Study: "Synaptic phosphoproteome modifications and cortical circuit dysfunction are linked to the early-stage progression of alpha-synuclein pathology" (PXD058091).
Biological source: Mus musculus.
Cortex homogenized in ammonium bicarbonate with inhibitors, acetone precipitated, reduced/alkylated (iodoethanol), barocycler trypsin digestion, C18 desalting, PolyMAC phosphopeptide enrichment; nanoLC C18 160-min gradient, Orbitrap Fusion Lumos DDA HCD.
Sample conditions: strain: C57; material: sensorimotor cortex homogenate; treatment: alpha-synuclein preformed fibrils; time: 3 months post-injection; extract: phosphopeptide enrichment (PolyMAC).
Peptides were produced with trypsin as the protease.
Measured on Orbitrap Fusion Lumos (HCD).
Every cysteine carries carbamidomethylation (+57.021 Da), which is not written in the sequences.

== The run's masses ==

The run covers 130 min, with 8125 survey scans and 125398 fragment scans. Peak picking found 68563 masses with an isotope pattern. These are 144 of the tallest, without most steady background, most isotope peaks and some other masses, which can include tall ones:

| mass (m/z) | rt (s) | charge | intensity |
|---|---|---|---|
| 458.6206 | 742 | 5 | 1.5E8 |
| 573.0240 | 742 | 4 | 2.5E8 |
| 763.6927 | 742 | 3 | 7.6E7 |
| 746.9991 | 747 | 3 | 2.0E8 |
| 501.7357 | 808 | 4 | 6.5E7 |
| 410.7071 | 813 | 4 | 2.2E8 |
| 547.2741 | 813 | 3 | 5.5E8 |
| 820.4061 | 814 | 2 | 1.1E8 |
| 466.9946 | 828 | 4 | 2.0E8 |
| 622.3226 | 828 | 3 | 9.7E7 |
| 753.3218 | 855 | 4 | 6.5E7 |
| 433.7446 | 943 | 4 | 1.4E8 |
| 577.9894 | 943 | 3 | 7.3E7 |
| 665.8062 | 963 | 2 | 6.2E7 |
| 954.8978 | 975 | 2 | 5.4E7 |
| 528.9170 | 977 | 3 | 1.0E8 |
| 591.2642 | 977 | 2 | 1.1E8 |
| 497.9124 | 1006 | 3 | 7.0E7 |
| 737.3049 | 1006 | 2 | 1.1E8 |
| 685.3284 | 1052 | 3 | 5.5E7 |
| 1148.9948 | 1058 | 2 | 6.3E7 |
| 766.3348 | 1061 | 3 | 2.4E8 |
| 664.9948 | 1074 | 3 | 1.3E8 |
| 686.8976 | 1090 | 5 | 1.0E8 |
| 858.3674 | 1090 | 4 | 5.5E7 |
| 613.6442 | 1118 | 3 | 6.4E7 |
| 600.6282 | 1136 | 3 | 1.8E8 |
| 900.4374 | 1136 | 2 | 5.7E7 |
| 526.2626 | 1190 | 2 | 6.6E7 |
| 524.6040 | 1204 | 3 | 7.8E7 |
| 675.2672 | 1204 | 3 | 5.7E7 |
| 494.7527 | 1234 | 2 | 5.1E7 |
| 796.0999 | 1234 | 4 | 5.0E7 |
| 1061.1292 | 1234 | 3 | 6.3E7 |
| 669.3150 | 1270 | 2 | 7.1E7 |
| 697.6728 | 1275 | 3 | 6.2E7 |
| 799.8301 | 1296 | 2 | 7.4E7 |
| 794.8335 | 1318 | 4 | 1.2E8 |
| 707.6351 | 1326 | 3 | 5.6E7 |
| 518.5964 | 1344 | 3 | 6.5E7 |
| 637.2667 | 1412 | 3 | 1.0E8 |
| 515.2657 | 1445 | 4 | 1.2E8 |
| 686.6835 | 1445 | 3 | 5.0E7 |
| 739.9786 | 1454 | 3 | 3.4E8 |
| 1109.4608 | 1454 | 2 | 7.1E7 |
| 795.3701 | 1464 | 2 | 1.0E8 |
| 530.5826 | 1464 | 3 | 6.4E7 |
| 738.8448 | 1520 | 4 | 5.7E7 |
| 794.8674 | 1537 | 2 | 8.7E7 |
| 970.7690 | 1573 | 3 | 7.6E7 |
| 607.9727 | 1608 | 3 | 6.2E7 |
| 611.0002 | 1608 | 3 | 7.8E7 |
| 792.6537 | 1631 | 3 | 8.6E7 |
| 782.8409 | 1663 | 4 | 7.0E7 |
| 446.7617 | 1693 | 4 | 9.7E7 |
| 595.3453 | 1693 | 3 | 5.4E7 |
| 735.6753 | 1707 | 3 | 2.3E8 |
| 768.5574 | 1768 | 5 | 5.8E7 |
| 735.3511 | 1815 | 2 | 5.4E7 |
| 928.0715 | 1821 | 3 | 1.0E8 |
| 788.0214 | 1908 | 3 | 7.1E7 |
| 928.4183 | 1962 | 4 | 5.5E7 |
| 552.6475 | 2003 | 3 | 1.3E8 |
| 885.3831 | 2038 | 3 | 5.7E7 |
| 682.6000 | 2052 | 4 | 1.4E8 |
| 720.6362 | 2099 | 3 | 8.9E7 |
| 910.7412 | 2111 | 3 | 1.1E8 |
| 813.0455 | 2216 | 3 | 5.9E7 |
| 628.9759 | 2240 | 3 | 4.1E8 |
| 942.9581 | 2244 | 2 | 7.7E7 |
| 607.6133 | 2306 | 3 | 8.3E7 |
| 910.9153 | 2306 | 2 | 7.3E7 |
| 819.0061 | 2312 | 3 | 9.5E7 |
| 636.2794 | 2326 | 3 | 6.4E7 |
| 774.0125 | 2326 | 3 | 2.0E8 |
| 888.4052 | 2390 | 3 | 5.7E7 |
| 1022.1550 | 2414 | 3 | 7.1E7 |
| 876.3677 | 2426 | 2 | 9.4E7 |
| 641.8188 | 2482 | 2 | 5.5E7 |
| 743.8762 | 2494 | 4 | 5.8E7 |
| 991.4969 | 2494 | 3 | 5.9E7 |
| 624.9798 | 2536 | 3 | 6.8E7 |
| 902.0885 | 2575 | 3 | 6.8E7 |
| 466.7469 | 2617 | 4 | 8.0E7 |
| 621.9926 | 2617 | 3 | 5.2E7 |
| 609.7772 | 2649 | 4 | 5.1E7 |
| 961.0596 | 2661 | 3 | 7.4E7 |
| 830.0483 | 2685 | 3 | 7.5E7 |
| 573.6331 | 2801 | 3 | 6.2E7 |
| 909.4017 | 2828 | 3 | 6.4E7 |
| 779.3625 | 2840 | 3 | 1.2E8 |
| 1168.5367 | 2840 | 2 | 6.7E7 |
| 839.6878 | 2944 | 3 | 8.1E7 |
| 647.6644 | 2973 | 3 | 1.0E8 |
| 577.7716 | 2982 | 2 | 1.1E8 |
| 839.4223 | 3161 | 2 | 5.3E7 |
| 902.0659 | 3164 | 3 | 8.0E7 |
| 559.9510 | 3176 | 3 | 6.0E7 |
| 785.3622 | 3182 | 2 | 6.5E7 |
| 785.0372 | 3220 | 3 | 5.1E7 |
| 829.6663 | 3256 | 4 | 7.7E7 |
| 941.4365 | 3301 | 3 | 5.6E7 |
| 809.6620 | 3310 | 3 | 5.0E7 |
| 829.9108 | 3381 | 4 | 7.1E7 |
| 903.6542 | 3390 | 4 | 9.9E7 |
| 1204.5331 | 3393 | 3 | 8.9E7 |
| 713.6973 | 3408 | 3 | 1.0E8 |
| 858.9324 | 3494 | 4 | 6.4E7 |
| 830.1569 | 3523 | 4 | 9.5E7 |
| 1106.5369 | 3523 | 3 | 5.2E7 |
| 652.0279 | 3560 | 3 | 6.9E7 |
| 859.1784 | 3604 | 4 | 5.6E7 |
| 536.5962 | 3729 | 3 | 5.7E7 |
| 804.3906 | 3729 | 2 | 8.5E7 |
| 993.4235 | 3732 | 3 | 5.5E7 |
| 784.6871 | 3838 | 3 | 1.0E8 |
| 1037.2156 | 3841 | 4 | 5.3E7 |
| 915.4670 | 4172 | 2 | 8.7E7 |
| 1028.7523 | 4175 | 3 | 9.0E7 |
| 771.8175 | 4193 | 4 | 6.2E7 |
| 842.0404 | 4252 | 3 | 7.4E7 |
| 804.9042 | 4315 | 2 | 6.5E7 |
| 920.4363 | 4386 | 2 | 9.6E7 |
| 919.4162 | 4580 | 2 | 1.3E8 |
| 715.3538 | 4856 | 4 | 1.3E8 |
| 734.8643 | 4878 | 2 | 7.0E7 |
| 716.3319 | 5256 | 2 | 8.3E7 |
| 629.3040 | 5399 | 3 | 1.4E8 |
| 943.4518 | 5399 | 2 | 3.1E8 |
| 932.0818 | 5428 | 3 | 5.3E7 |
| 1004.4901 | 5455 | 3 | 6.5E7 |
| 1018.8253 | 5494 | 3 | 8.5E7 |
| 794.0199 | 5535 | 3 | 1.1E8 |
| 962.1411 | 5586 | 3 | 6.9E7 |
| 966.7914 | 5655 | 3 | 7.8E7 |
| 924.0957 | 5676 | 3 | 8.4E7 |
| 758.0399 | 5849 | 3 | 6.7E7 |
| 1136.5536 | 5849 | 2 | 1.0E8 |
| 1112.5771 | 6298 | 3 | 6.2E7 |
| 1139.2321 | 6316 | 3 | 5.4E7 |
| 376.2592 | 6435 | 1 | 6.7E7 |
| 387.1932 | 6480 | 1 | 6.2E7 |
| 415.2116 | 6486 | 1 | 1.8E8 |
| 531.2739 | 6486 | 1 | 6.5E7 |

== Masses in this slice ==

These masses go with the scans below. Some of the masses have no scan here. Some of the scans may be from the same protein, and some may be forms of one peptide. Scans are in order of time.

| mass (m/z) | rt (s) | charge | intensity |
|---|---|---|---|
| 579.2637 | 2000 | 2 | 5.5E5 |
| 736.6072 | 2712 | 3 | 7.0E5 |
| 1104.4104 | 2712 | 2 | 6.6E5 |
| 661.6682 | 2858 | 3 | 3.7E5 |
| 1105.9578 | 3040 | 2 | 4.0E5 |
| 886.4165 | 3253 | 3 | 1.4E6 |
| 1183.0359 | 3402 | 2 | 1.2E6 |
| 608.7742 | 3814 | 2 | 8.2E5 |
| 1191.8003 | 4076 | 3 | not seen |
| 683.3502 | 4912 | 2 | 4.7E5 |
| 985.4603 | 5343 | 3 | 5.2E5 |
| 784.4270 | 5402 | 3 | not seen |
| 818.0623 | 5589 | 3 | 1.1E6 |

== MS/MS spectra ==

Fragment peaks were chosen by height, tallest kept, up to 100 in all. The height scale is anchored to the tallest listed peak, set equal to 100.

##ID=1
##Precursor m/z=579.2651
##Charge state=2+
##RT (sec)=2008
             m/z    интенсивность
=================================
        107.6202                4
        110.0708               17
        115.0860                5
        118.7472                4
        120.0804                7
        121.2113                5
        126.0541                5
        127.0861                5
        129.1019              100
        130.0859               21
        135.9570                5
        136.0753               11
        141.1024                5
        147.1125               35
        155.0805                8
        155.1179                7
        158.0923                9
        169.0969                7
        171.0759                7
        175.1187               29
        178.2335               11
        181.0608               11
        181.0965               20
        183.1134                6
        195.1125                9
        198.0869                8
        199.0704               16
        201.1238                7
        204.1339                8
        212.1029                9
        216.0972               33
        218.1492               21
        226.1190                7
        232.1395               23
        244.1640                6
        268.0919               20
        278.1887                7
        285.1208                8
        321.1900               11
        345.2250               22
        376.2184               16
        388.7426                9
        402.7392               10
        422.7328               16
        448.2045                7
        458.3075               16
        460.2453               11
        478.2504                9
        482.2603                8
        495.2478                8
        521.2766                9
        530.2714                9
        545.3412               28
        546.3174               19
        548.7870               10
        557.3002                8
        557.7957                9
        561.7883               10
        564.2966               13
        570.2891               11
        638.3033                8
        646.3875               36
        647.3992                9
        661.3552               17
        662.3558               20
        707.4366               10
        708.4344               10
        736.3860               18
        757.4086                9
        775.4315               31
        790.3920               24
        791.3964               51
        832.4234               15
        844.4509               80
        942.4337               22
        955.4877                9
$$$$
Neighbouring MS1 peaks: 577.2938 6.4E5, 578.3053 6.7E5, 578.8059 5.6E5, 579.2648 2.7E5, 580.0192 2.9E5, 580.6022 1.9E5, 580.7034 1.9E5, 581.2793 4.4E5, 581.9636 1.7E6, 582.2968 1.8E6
Likeliest peptide: SQS(+79.97)ETSLLGR
How sure: almost certain
Other candidates: none
Fragment annotation: 844.4509 is y8-H3PO4; 646.3875 is y6; 216.0972 is b2; 775.4315 is y7; 175.1187 is y1; 545.3412 is y5; 232.1395 is y2; 345.2250 is y3; 942.4337 is y8; 458.3075 is y4; 422.7328 is y8-H3PO4++; 199.0704 is b2-NH3; 530.2714 is prec-H3PO4++; 158.0923 is y1-NH3; 198.0869 is b2-H2O; 285.1208 is b3-H3PO4

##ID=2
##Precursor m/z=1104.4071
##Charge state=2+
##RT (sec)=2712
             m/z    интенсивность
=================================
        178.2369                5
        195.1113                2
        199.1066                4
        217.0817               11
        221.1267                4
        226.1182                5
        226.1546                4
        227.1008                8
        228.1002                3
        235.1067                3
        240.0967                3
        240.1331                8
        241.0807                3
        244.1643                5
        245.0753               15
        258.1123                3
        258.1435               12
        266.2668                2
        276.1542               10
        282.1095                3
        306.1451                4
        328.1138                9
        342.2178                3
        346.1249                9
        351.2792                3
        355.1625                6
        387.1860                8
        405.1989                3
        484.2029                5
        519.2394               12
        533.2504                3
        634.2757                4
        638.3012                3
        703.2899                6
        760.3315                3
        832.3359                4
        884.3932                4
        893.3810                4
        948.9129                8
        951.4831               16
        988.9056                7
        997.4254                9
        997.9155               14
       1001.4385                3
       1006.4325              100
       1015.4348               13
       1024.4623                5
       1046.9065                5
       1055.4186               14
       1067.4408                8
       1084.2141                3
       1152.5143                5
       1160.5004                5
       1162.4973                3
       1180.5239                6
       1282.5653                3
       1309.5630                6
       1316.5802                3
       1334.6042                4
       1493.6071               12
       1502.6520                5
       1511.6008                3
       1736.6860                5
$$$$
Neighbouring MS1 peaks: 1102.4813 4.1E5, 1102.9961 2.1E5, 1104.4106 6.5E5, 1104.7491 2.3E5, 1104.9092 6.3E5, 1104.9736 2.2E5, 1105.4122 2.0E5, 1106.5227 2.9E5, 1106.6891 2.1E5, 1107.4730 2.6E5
Likeliest peptide: DETFGEYRS(+79.97)LES(+79.97)DNEEK
How sure: highly likely
Other candidates: none
Fragment annotation: 245.0753 is b2; 997.9155 is y16-H3PO4++; 1055.4186 is prec-H3PO4++; 519.2394 is y4; 258.1435 is y2-H2O; 217.0817 is a2; 276.1542 is y2; 328.1138 is b3-H2O; 346.1249 is b3; 387.1860 is y3-H2O; 1067.4408 is b9-H3PO4; 1309.5630 is b11-H3PO4; 1180.5239 is b10-H3PO4; 703.2899 is y6-H3PO4; 1046.9065 is y16++; 634.2757 is y5; 306.1451 is int. TFG; 832.3359 is y7-H3PO4; 405.1989 is y3

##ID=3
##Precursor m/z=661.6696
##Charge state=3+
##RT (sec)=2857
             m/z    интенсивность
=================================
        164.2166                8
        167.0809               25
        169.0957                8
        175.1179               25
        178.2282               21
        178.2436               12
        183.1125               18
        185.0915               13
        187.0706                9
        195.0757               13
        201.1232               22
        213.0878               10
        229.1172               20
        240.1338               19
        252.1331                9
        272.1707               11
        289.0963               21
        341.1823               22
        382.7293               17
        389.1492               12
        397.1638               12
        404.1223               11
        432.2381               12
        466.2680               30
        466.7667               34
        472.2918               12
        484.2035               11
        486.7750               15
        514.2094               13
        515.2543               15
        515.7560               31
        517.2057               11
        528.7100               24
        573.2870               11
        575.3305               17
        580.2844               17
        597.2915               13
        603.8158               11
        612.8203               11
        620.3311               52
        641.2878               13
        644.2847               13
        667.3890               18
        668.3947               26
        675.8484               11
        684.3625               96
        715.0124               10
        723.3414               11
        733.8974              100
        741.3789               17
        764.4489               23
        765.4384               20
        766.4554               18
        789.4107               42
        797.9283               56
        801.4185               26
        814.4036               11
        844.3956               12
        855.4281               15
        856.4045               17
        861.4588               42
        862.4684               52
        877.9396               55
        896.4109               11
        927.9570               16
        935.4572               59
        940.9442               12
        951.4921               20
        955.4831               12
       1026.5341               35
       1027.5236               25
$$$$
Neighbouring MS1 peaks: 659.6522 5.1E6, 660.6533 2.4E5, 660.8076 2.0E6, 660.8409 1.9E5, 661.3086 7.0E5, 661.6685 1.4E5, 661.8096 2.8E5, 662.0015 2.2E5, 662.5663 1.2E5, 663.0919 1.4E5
Likeliest peptide: LDCQVQGRPQPEITWR
How sure: almost certain
Other candidates: none
Fragment annotation: 733.8974 is y12++; 684.3625 is y11++; 935.4572 is y15++; 797.9283 is y13++; 877.9396 is y14++; 620.3311 is y10++; 789.4107 is y13-NH3++; 1026.5341 is y8; 801.4185 is y6; 175.1179 is y1; 201.1232 is a2; 289.0963 is int. CQ; 229.1172 is b2; 575.3305 is y4; 389.1492 is b3; 675.8484 is y11-NH3++; 404.1223 is int. DCQ; 896.4109 is b15-NH3++; 517.2057 is b4

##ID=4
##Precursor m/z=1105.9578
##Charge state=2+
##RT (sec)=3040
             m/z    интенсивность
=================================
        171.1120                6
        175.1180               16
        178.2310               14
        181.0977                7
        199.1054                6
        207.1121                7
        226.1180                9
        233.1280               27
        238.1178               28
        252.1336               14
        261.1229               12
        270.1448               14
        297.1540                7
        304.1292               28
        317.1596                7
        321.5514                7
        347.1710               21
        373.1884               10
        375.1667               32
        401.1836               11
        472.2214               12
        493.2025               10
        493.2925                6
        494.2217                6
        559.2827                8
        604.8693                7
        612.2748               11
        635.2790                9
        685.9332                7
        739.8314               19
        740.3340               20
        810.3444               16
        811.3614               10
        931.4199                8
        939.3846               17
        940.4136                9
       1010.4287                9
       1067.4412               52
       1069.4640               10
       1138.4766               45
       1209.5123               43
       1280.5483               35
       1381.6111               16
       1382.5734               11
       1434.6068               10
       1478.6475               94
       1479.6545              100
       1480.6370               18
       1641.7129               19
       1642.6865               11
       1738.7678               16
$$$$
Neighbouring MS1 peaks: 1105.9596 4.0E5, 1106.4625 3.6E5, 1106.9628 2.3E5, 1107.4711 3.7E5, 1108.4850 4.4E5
Likeliest peptide: SFS(+79.97)APYPTAAAGAETCSSAER
How sure: about even
Other candidates: S(+79.97)FSAPYPTAAAGAETCSSAER - about even
Positional isomers that this scan does not fully resolve.
Fragment annotation, taking the likeliest candidate: 1479.6545 is y15 iso1; 1478.6475 is y15; 1067.4412 is y10; 1138.4766 is y11; 1209.5123 is y12; 1280.5483 is y13; 375.1667 is b4-H3PO4; 304.1292 is b3-H3PO4; 233.1280 is int. PY-CO; 740.3340 is y15++ iso1; 739.8314 is y15++; 1641.7129 is y16; 939.3846 is y8; 810.3444 is y7; 1381.6111 is y14; 1738.7678 is y17; 175.1180 is y1; 270.1448 is int. PTA; 252.1336 is int. PTA-H2O; 261.1229 is int. PY; 472.2214 is b5-H3PO4; 1010.4287 is y9; 635.2790 is b6-H3PO4; 181.0977 is int. PT-H2O; 207.1121 is a2; 199.1054 is int. PT; 171.1120 is int. PT-CO

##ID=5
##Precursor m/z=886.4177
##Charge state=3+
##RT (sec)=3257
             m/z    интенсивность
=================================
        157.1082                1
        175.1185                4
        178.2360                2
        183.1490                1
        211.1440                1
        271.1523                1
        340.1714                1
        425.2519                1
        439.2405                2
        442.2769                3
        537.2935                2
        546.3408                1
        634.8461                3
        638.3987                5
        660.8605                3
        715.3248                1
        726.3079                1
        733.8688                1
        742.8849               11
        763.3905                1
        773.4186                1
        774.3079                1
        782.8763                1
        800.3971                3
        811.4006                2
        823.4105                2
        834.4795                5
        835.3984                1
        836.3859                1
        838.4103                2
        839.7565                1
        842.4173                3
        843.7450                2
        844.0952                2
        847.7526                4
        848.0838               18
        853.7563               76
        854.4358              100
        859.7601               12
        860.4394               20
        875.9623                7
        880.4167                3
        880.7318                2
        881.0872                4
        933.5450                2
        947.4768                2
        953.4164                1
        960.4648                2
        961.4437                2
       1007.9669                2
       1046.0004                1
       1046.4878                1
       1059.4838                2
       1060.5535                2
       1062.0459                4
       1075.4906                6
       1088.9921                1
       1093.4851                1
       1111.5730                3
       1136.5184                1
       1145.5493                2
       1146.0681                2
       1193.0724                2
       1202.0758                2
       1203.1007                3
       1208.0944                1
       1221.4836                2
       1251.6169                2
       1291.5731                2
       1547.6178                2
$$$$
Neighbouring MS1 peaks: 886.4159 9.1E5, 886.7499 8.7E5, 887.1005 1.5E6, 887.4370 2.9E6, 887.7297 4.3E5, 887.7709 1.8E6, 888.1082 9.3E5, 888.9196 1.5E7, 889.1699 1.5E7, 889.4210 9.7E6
Likeliest peptide: RLLYGCAGS(+79.97)DSECSAVGRPVPLGR
How sure: almost certain
Other candidates: none
Fragment annotation: 853.7563 is prec-H3PO4+++; 742.8849 is y14++; 1075.4906 is b10-H3PO4; 638.3987 is y6; 175.1185 is y1; 634.8461 is y12++; 880.4167 is prec-H2O+++; 442.2769 is y4; 800.3971 is y15++; 1291.5731 is b12-H3PO4; 880.7318 is prec-NH3+++; 960.4648 is b9-H3PO4; 1202.0758 is y23-H3PO4++; 1193.0724 is b23-H3PO4++; 546.3408 is b4; 157.1082 is y1-H2O; 1088.9921 is y21-H3PO4++; 425.2519 is y4-NH3; 763.3905 is b6; 726.3079 is b13-H3PO4++

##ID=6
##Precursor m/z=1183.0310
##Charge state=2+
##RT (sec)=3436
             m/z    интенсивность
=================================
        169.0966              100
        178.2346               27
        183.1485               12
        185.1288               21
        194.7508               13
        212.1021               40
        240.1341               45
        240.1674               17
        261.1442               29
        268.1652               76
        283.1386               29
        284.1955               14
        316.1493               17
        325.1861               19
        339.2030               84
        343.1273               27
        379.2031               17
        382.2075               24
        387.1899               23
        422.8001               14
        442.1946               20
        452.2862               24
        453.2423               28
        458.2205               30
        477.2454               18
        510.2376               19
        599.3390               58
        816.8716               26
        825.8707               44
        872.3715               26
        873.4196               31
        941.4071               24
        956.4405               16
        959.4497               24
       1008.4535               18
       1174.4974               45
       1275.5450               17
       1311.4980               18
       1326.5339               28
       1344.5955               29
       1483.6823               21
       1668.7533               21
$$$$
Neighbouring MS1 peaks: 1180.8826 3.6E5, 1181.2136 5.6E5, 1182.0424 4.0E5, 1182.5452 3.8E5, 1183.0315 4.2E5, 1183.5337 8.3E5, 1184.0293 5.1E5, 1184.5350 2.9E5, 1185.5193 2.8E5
Likeliest peptide: EKEAAGGNDSSGATS(+79.97)PINPAVALE
How sure: highly likely
Other candidates: none
Fragment annotation: 339.2030 is int. PAVA; 268.1652 is int. PAV; 599.3390 is y6; 1174.4974 is b13; 240.1341 is b2-H2O; 458.2205 is b4; 283.1386 is int. NPA; 261.1442 is y2; 872.3715 is b9; 382.2075 is int. NPAV; 452.2862 is int. PAVAL; 387.1899 is b3; 1668.7533 is b18-H3PO4; 325.1861 is int. PIN; 1275.5450 is b14; 284.1955 is int. VAL

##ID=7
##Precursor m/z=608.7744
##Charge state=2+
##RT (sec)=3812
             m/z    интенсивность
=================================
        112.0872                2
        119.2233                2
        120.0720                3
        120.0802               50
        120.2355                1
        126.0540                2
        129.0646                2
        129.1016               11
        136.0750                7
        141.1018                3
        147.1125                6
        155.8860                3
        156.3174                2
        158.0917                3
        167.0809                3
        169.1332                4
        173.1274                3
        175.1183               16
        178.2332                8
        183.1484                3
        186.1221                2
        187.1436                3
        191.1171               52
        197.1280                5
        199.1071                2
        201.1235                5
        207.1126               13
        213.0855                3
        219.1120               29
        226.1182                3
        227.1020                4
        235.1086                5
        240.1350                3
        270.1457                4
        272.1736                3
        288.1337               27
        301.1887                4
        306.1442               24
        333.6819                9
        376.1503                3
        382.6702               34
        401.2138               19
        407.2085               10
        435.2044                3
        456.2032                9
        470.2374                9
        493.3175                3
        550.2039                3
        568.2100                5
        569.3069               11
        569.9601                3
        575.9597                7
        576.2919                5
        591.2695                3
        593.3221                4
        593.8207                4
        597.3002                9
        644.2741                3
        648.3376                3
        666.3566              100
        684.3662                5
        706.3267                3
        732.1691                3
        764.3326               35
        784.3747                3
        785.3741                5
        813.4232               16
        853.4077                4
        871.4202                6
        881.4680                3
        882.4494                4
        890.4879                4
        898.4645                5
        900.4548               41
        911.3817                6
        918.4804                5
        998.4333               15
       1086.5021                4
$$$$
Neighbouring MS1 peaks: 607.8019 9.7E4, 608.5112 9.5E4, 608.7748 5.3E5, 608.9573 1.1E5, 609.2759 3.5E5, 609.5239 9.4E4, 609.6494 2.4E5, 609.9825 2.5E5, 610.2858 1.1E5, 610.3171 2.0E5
Likeliest peptide: AFSFPVS(+79.97)PER
How sure: almost certain
Other candidates: none
Fragment annotation: 666.3566 is y6-H3PO4; 191.1171 is a2; 120.0802 is Imm-F; 900.4548 is y8-H3PO4; 764.3326 is y6; 382.6702 is y6++; 219.1120 is b2; 288.1337 is b3-H2O; 306.1442 is b3; 401.2138 is y3; 175.1183 is y1; 813.4232 is y7-H3PO4; 998.4333 is y8; 207.1126 is int. FS-CO; 569.3069 is y5-H3PO4; 456.2032 is y7++; 333.6819 is y6-H3PO4++; 470.2374 is y4-H3PO4; 568.2100 is y4; 197.1280 is int. PV; 235.1086 is int. FS; 169.1332 is int. PV-CO; 227.1020 is int. PE; 435.2044 is b4-H2O; 158.0917 is y1-NH3; 550.2039 is y4-H2O; 199.1071 is int. PE-CO; 112.0872 is Imm-R-NH3

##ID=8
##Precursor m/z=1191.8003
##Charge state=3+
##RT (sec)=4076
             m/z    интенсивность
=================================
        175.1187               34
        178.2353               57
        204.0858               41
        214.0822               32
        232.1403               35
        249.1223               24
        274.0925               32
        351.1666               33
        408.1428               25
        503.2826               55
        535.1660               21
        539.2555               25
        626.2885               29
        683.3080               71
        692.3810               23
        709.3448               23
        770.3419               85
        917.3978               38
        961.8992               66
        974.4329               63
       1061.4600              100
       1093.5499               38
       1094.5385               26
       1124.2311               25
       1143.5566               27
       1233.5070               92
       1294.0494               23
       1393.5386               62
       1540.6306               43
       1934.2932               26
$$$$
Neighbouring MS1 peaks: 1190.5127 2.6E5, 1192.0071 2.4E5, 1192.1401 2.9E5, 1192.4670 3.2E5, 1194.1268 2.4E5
Likeliest peptide: SSGFYEDPSSTGGPDS(+79.97)PPSTFCGDSGFSGSGSYGR
How sure: less likely
Other candidates: SS(+79.97)GFYEDPSSTGGPDSPPSTFCGDSGFSGSGSYGR - less likely; SSGFYEDPS(+79.97)STGGPDSPPSTFCGDSGFSGSGSYGR - less likely; S(+79.97)SGFYEDPSSTGGPDSPPSTFCGDSGFSGSGSYGR - less likely
Positional isomers that this scan does not fully resolve.
Fragment annotation, taking the likeliest candidate: 1061.4600 is y11; 1233.5070 is y13; 770.3419 is y8; 683.3080 is y7; 961.8992 is y19++; 974.4329 is y10; 1393.5386 is y14; 917.3978 is y9; 232.1403 is y2; 175.1187 is y1; 214.0822 is b3-H2O; 626.2885 is y6; 539.2555 is y5; 249.1223 is int. TF

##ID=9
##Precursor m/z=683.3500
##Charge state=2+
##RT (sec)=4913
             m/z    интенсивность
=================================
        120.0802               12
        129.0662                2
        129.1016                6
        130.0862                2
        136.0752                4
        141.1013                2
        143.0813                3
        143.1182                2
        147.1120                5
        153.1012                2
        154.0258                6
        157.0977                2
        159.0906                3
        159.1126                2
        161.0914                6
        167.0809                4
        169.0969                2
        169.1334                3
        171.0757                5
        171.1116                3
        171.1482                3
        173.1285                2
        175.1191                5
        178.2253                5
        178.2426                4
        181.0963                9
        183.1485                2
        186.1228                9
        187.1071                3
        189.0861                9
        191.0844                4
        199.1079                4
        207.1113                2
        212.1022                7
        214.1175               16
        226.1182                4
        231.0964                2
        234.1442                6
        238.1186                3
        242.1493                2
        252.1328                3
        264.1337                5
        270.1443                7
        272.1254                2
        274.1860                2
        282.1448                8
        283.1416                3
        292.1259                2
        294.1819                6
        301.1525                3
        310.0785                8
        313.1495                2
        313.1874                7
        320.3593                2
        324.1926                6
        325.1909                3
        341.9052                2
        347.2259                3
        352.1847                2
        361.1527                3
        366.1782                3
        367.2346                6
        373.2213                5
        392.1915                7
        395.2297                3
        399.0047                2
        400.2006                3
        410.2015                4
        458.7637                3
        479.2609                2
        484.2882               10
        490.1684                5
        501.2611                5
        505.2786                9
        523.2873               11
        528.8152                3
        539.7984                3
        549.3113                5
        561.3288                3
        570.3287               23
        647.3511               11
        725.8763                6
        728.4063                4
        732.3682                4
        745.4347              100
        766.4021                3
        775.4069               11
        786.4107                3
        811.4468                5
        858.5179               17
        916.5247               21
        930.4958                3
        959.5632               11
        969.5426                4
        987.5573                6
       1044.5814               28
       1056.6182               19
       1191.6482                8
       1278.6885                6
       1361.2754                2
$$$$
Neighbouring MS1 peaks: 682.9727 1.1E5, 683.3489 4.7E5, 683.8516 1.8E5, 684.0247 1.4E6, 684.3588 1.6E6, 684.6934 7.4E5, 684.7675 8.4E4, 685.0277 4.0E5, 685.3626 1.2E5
Likeliest peptide: AGT(+79.97)PTLPVFQVR
How sure: almost certain
Other candidates: none
Fragment annotation: 745.4347 is y6; 570.3287 is y10-H3PO4++; 1056.6182 is y9; 858.5179 is y7; 120.0802 is Imm-F; 959.5632 is y8; 523.2873 is b6-H3PO4; 310.0785 is b3; 212.1022 is b3-H3PO4; 490.1684 is b5-H2O; 549.3113 is y4; 175.1191 is y1; 373.2213 is y6++; 410.2015 is b5-H3PO4; 728.4063 is y6-NH3; 528.8152 is y9++; 274.1860 is y2; 129.0662 is b2

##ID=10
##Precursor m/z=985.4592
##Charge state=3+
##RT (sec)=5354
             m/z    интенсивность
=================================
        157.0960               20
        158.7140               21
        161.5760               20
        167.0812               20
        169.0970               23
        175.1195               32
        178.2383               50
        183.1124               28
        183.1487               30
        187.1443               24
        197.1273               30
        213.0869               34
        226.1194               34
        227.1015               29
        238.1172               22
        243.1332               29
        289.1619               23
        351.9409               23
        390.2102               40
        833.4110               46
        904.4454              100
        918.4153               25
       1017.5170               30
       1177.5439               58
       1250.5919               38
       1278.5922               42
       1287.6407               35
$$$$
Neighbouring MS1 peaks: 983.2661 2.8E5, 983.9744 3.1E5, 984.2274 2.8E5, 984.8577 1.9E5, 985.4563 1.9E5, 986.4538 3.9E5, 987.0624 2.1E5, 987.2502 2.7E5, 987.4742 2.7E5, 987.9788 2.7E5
Likeliest peptide: TLQLLNVGEEDDGEYTCLAENSLGSAR
How sure: highly likely
Other candidates: none
Fragment annotation: 904.4454 is y9; 1177.5439 is y11; 833.4110 is y8; 1278.5922 is y12; 390.2102 is y4; 175.1195 is y1; 197.1273 is b2-H2O; 1017.5170 is y10; 187.1443 is a2; 157.0960 is int. VG

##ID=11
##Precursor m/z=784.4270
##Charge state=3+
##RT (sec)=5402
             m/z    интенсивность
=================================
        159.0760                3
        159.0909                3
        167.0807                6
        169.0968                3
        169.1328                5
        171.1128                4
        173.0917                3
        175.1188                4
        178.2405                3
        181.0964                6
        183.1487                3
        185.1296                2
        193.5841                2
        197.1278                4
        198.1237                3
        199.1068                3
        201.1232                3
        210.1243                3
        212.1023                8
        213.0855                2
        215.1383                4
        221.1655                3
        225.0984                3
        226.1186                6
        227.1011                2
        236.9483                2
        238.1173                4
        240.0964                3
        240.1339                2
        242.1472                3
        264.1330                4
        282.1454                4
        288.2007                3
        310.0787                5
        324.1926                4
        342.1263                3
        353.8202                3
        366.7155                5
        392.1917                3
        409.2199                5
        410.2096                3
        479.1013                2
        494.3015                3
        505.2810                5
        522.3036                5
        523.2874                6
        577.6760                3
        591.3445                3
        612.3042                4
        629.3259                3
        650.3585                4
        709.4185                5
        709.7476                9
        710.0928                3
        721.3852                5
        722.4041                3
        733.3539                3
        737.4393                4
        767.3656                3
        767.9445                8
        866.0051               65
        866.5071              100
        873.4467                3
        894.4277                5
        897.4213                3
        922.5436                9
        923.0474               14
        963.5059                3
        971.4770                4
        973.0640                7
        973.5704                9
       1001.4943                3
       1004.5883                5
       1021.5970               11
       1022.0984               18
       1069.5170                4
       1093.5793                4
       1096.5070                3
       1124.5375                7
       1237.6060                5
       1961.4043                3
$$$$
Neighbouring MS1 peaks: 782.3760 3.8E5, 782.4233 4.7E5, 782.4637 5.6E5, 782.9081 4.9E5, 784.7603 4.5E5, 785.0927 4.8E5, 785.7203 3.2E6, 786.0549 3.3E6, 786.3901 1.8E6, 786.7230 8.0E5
Against scan 9, this peptide measures about 985.57 Da heavier. Recurring here: that scan's b3 and y1. Shifted by that mass, divided by the ion's charge: scan 9's y6++ to 866.0051 (y16++ here), y9++ to 1021.5970 (y19++ here).
Likeliest peptide: AGT(+79.97)PTLPVFQVRPGLPPTPVAR
How sure: highly likely
Other candidates: none
Fragment annotation: 866.5071 is y16++ iso1; 866.0051 is y16++; 1022.0984 is y19++ iso1; 923.0474 is y17++ iso1; 1021.5970 is y19++; 922.5436 is y17++; 973.5704 is y18++ iso1; 212.1023 is b3-H3PO4; 767.9445 is y14++; 973.0640 is y18++; 523.2874 is b6-H3PO4; 1004.5883 is y10; 310.0787 is b3; 175.1188 is y1

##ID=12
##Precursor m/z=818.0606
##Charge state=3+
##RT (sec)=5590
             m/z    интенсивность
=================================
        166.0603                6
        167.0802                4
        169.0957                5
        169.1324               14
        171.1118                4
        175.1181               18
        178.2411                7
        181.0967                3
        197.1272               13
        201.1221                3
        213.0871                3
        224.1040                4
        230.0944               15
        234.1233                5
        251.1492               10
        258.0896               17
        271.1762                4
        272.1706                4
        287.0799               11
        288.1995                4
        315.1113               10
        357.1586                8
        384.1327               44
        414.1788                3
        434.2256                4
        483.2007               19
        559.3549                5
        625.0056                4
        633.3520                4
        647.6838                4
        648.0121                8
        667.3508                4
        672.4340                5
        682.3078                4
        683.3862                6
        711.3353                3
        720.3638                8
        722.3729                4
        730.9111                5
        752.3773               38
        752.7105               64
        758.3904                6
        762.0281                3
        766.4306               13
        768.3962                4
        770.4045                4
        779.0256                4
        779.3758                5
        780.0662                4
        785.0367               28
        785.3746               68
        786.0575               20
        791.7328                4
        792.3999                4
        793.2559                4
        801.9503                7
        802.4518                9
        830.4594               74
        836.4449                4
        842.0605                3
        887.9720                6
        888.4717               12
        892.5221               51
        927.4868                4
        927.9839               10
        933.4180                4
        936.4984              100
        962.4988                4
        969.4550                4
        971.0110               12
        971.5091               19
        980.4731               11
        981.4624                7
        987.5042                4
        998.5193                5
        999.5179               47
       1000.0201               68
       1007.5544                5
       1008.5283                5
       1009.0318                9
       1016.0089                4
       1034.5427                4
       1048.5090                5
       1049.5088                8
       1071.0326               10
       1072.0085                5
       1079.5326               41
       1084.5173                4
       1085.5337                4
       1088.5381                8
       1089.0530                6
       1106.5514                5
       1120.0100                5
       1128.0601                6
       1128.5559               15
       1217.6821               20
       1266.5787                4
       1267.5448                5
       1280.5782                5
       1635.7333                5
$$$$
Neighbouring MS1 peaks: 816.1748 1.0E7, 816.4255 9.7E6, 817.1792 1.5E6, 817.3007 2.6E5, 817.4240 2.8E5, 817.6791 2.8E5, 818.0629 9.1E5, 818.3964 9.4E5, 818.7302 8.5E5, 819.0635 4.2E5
Likeliest peptide: VPCGS(+79.97)PDGAASRPLDGYISALLR
How sure: almost certain
Other candidates: none
Fragment annotation: 936.4984 is y18++; 830.4594 is y16++; 1000.0201 is y20-H3PO4++ iso1; 785.3746 is y22+++ iso1; 892.5221 is y8; 999.5179 is y20-H3PO4++; 1079.5326 is y21-H3PO4++; 785.0367 is y22+++; 1217.6821 is y11; 971.5091 is y19-H3PO4++ iso1; 483.2007 is b5-H3PO4; 175.1181 is y1; 258.0896 is int. PC; 230.0944 is int. PC-CO; 1128.5559 is y22-H3PO4++ iso1; 169.1324 is a2; 766.4306 is y14++; 197.1272 is b2; 971.0110 is y19-H3PO4++; 315.1113 is int. PCG; 927.9839 is y18-NH3++; 802.4518 is y15++ iso1; 357.1586 is b3; 801.9503 is y15++; 1128.0601 is y22-H3PO4++; 887.9720 is y17++; 1007.5544 is y9; 1120.0100 is y21-NH3++; 559.3549 is y5; 730.9111 is y13++; 672.4340 is y6; 1048.5090 is y20++; 793.2559 is b7; 927.4868 is y18-H2O++; 271.1762 is y2-NH3; 288.1995 is y2; 414.1788 is b4; 201.1221 is int. IS; 213.0871 is int. PD

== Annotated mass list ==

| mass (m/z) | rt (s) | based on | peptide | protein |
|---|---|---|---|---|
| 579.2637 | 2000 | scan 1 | SQS(+79.97)ETSLLGR | Dact3 |
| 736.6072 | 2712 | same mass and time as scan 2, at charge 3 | DETFGEYRS(+79.97)LES(+79.97)DNEEK | L1cam |
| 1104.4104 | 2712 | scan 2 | DETFGEYRS(+79.97)LES(+79.97)DNEEK | L1cam |
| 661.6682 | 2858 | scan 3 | LDCQVQGRPQPEITWR | L1cam |
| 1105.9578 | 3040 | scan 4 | SFS(+79.97)APYPTAAAGAETCSSAER (site uncertain) | Dact3 |
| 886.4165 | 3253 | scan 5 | RLLYGCAGS(+79.97)DSECSAVGRPVPLGR | Dact3 |
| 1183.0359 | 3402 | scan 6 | EKEAAGGNDSSGATS(+79.97)PINPAVALE | L1cam |
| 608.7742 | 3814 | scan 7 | AFSFPVS(+79.97)PER | Dact3 |
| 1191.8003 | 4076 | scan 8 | SSGFYEDPSSTGGPDS(+79.97)PPSTFCGDSGFSGSGSYGR (only a guess) | Dact3, if the peptide is right |
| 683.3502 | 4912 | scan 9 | AGT(+79.97)PTLPVFQVR | Xkr7 |
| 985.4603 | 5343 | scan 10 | TLQLLNVGEEDDGEYTCLAENSLGSAR | L1cam |
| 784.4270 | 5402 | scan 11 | AGT(+79.97)PTLPVFQVRPGLPPTPVAR | Xkr7 |
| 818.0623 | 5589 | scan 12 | VPCGS(+79.97)PDGAASRPLDGYISALLR | Dact3 |

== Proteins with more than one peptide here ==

- Scans 1, 4, 5, 7 and 12: 5 peptides of Dapper homolog 3 (Dact3, Q0PHV7). These scans cover residues 4-13, 186-206, 233-255, 407-416 and 488-511 of its 610 residues. Scan 8 may belong here too.
- Scans 2, 3, 6 and 10: 4 peptides of Neural cell adhesion molecule L1 (L1cam, P11627). These scans cover residues 295-321, 351-366, 1173-1189 and 1237-1260 of its 1260 residues.
- Scans 9 and 11: 2 peptides of XK-related protein 7 (Xkr7, Q5GH64). These scans cover residues 494-515 of its 580 residues.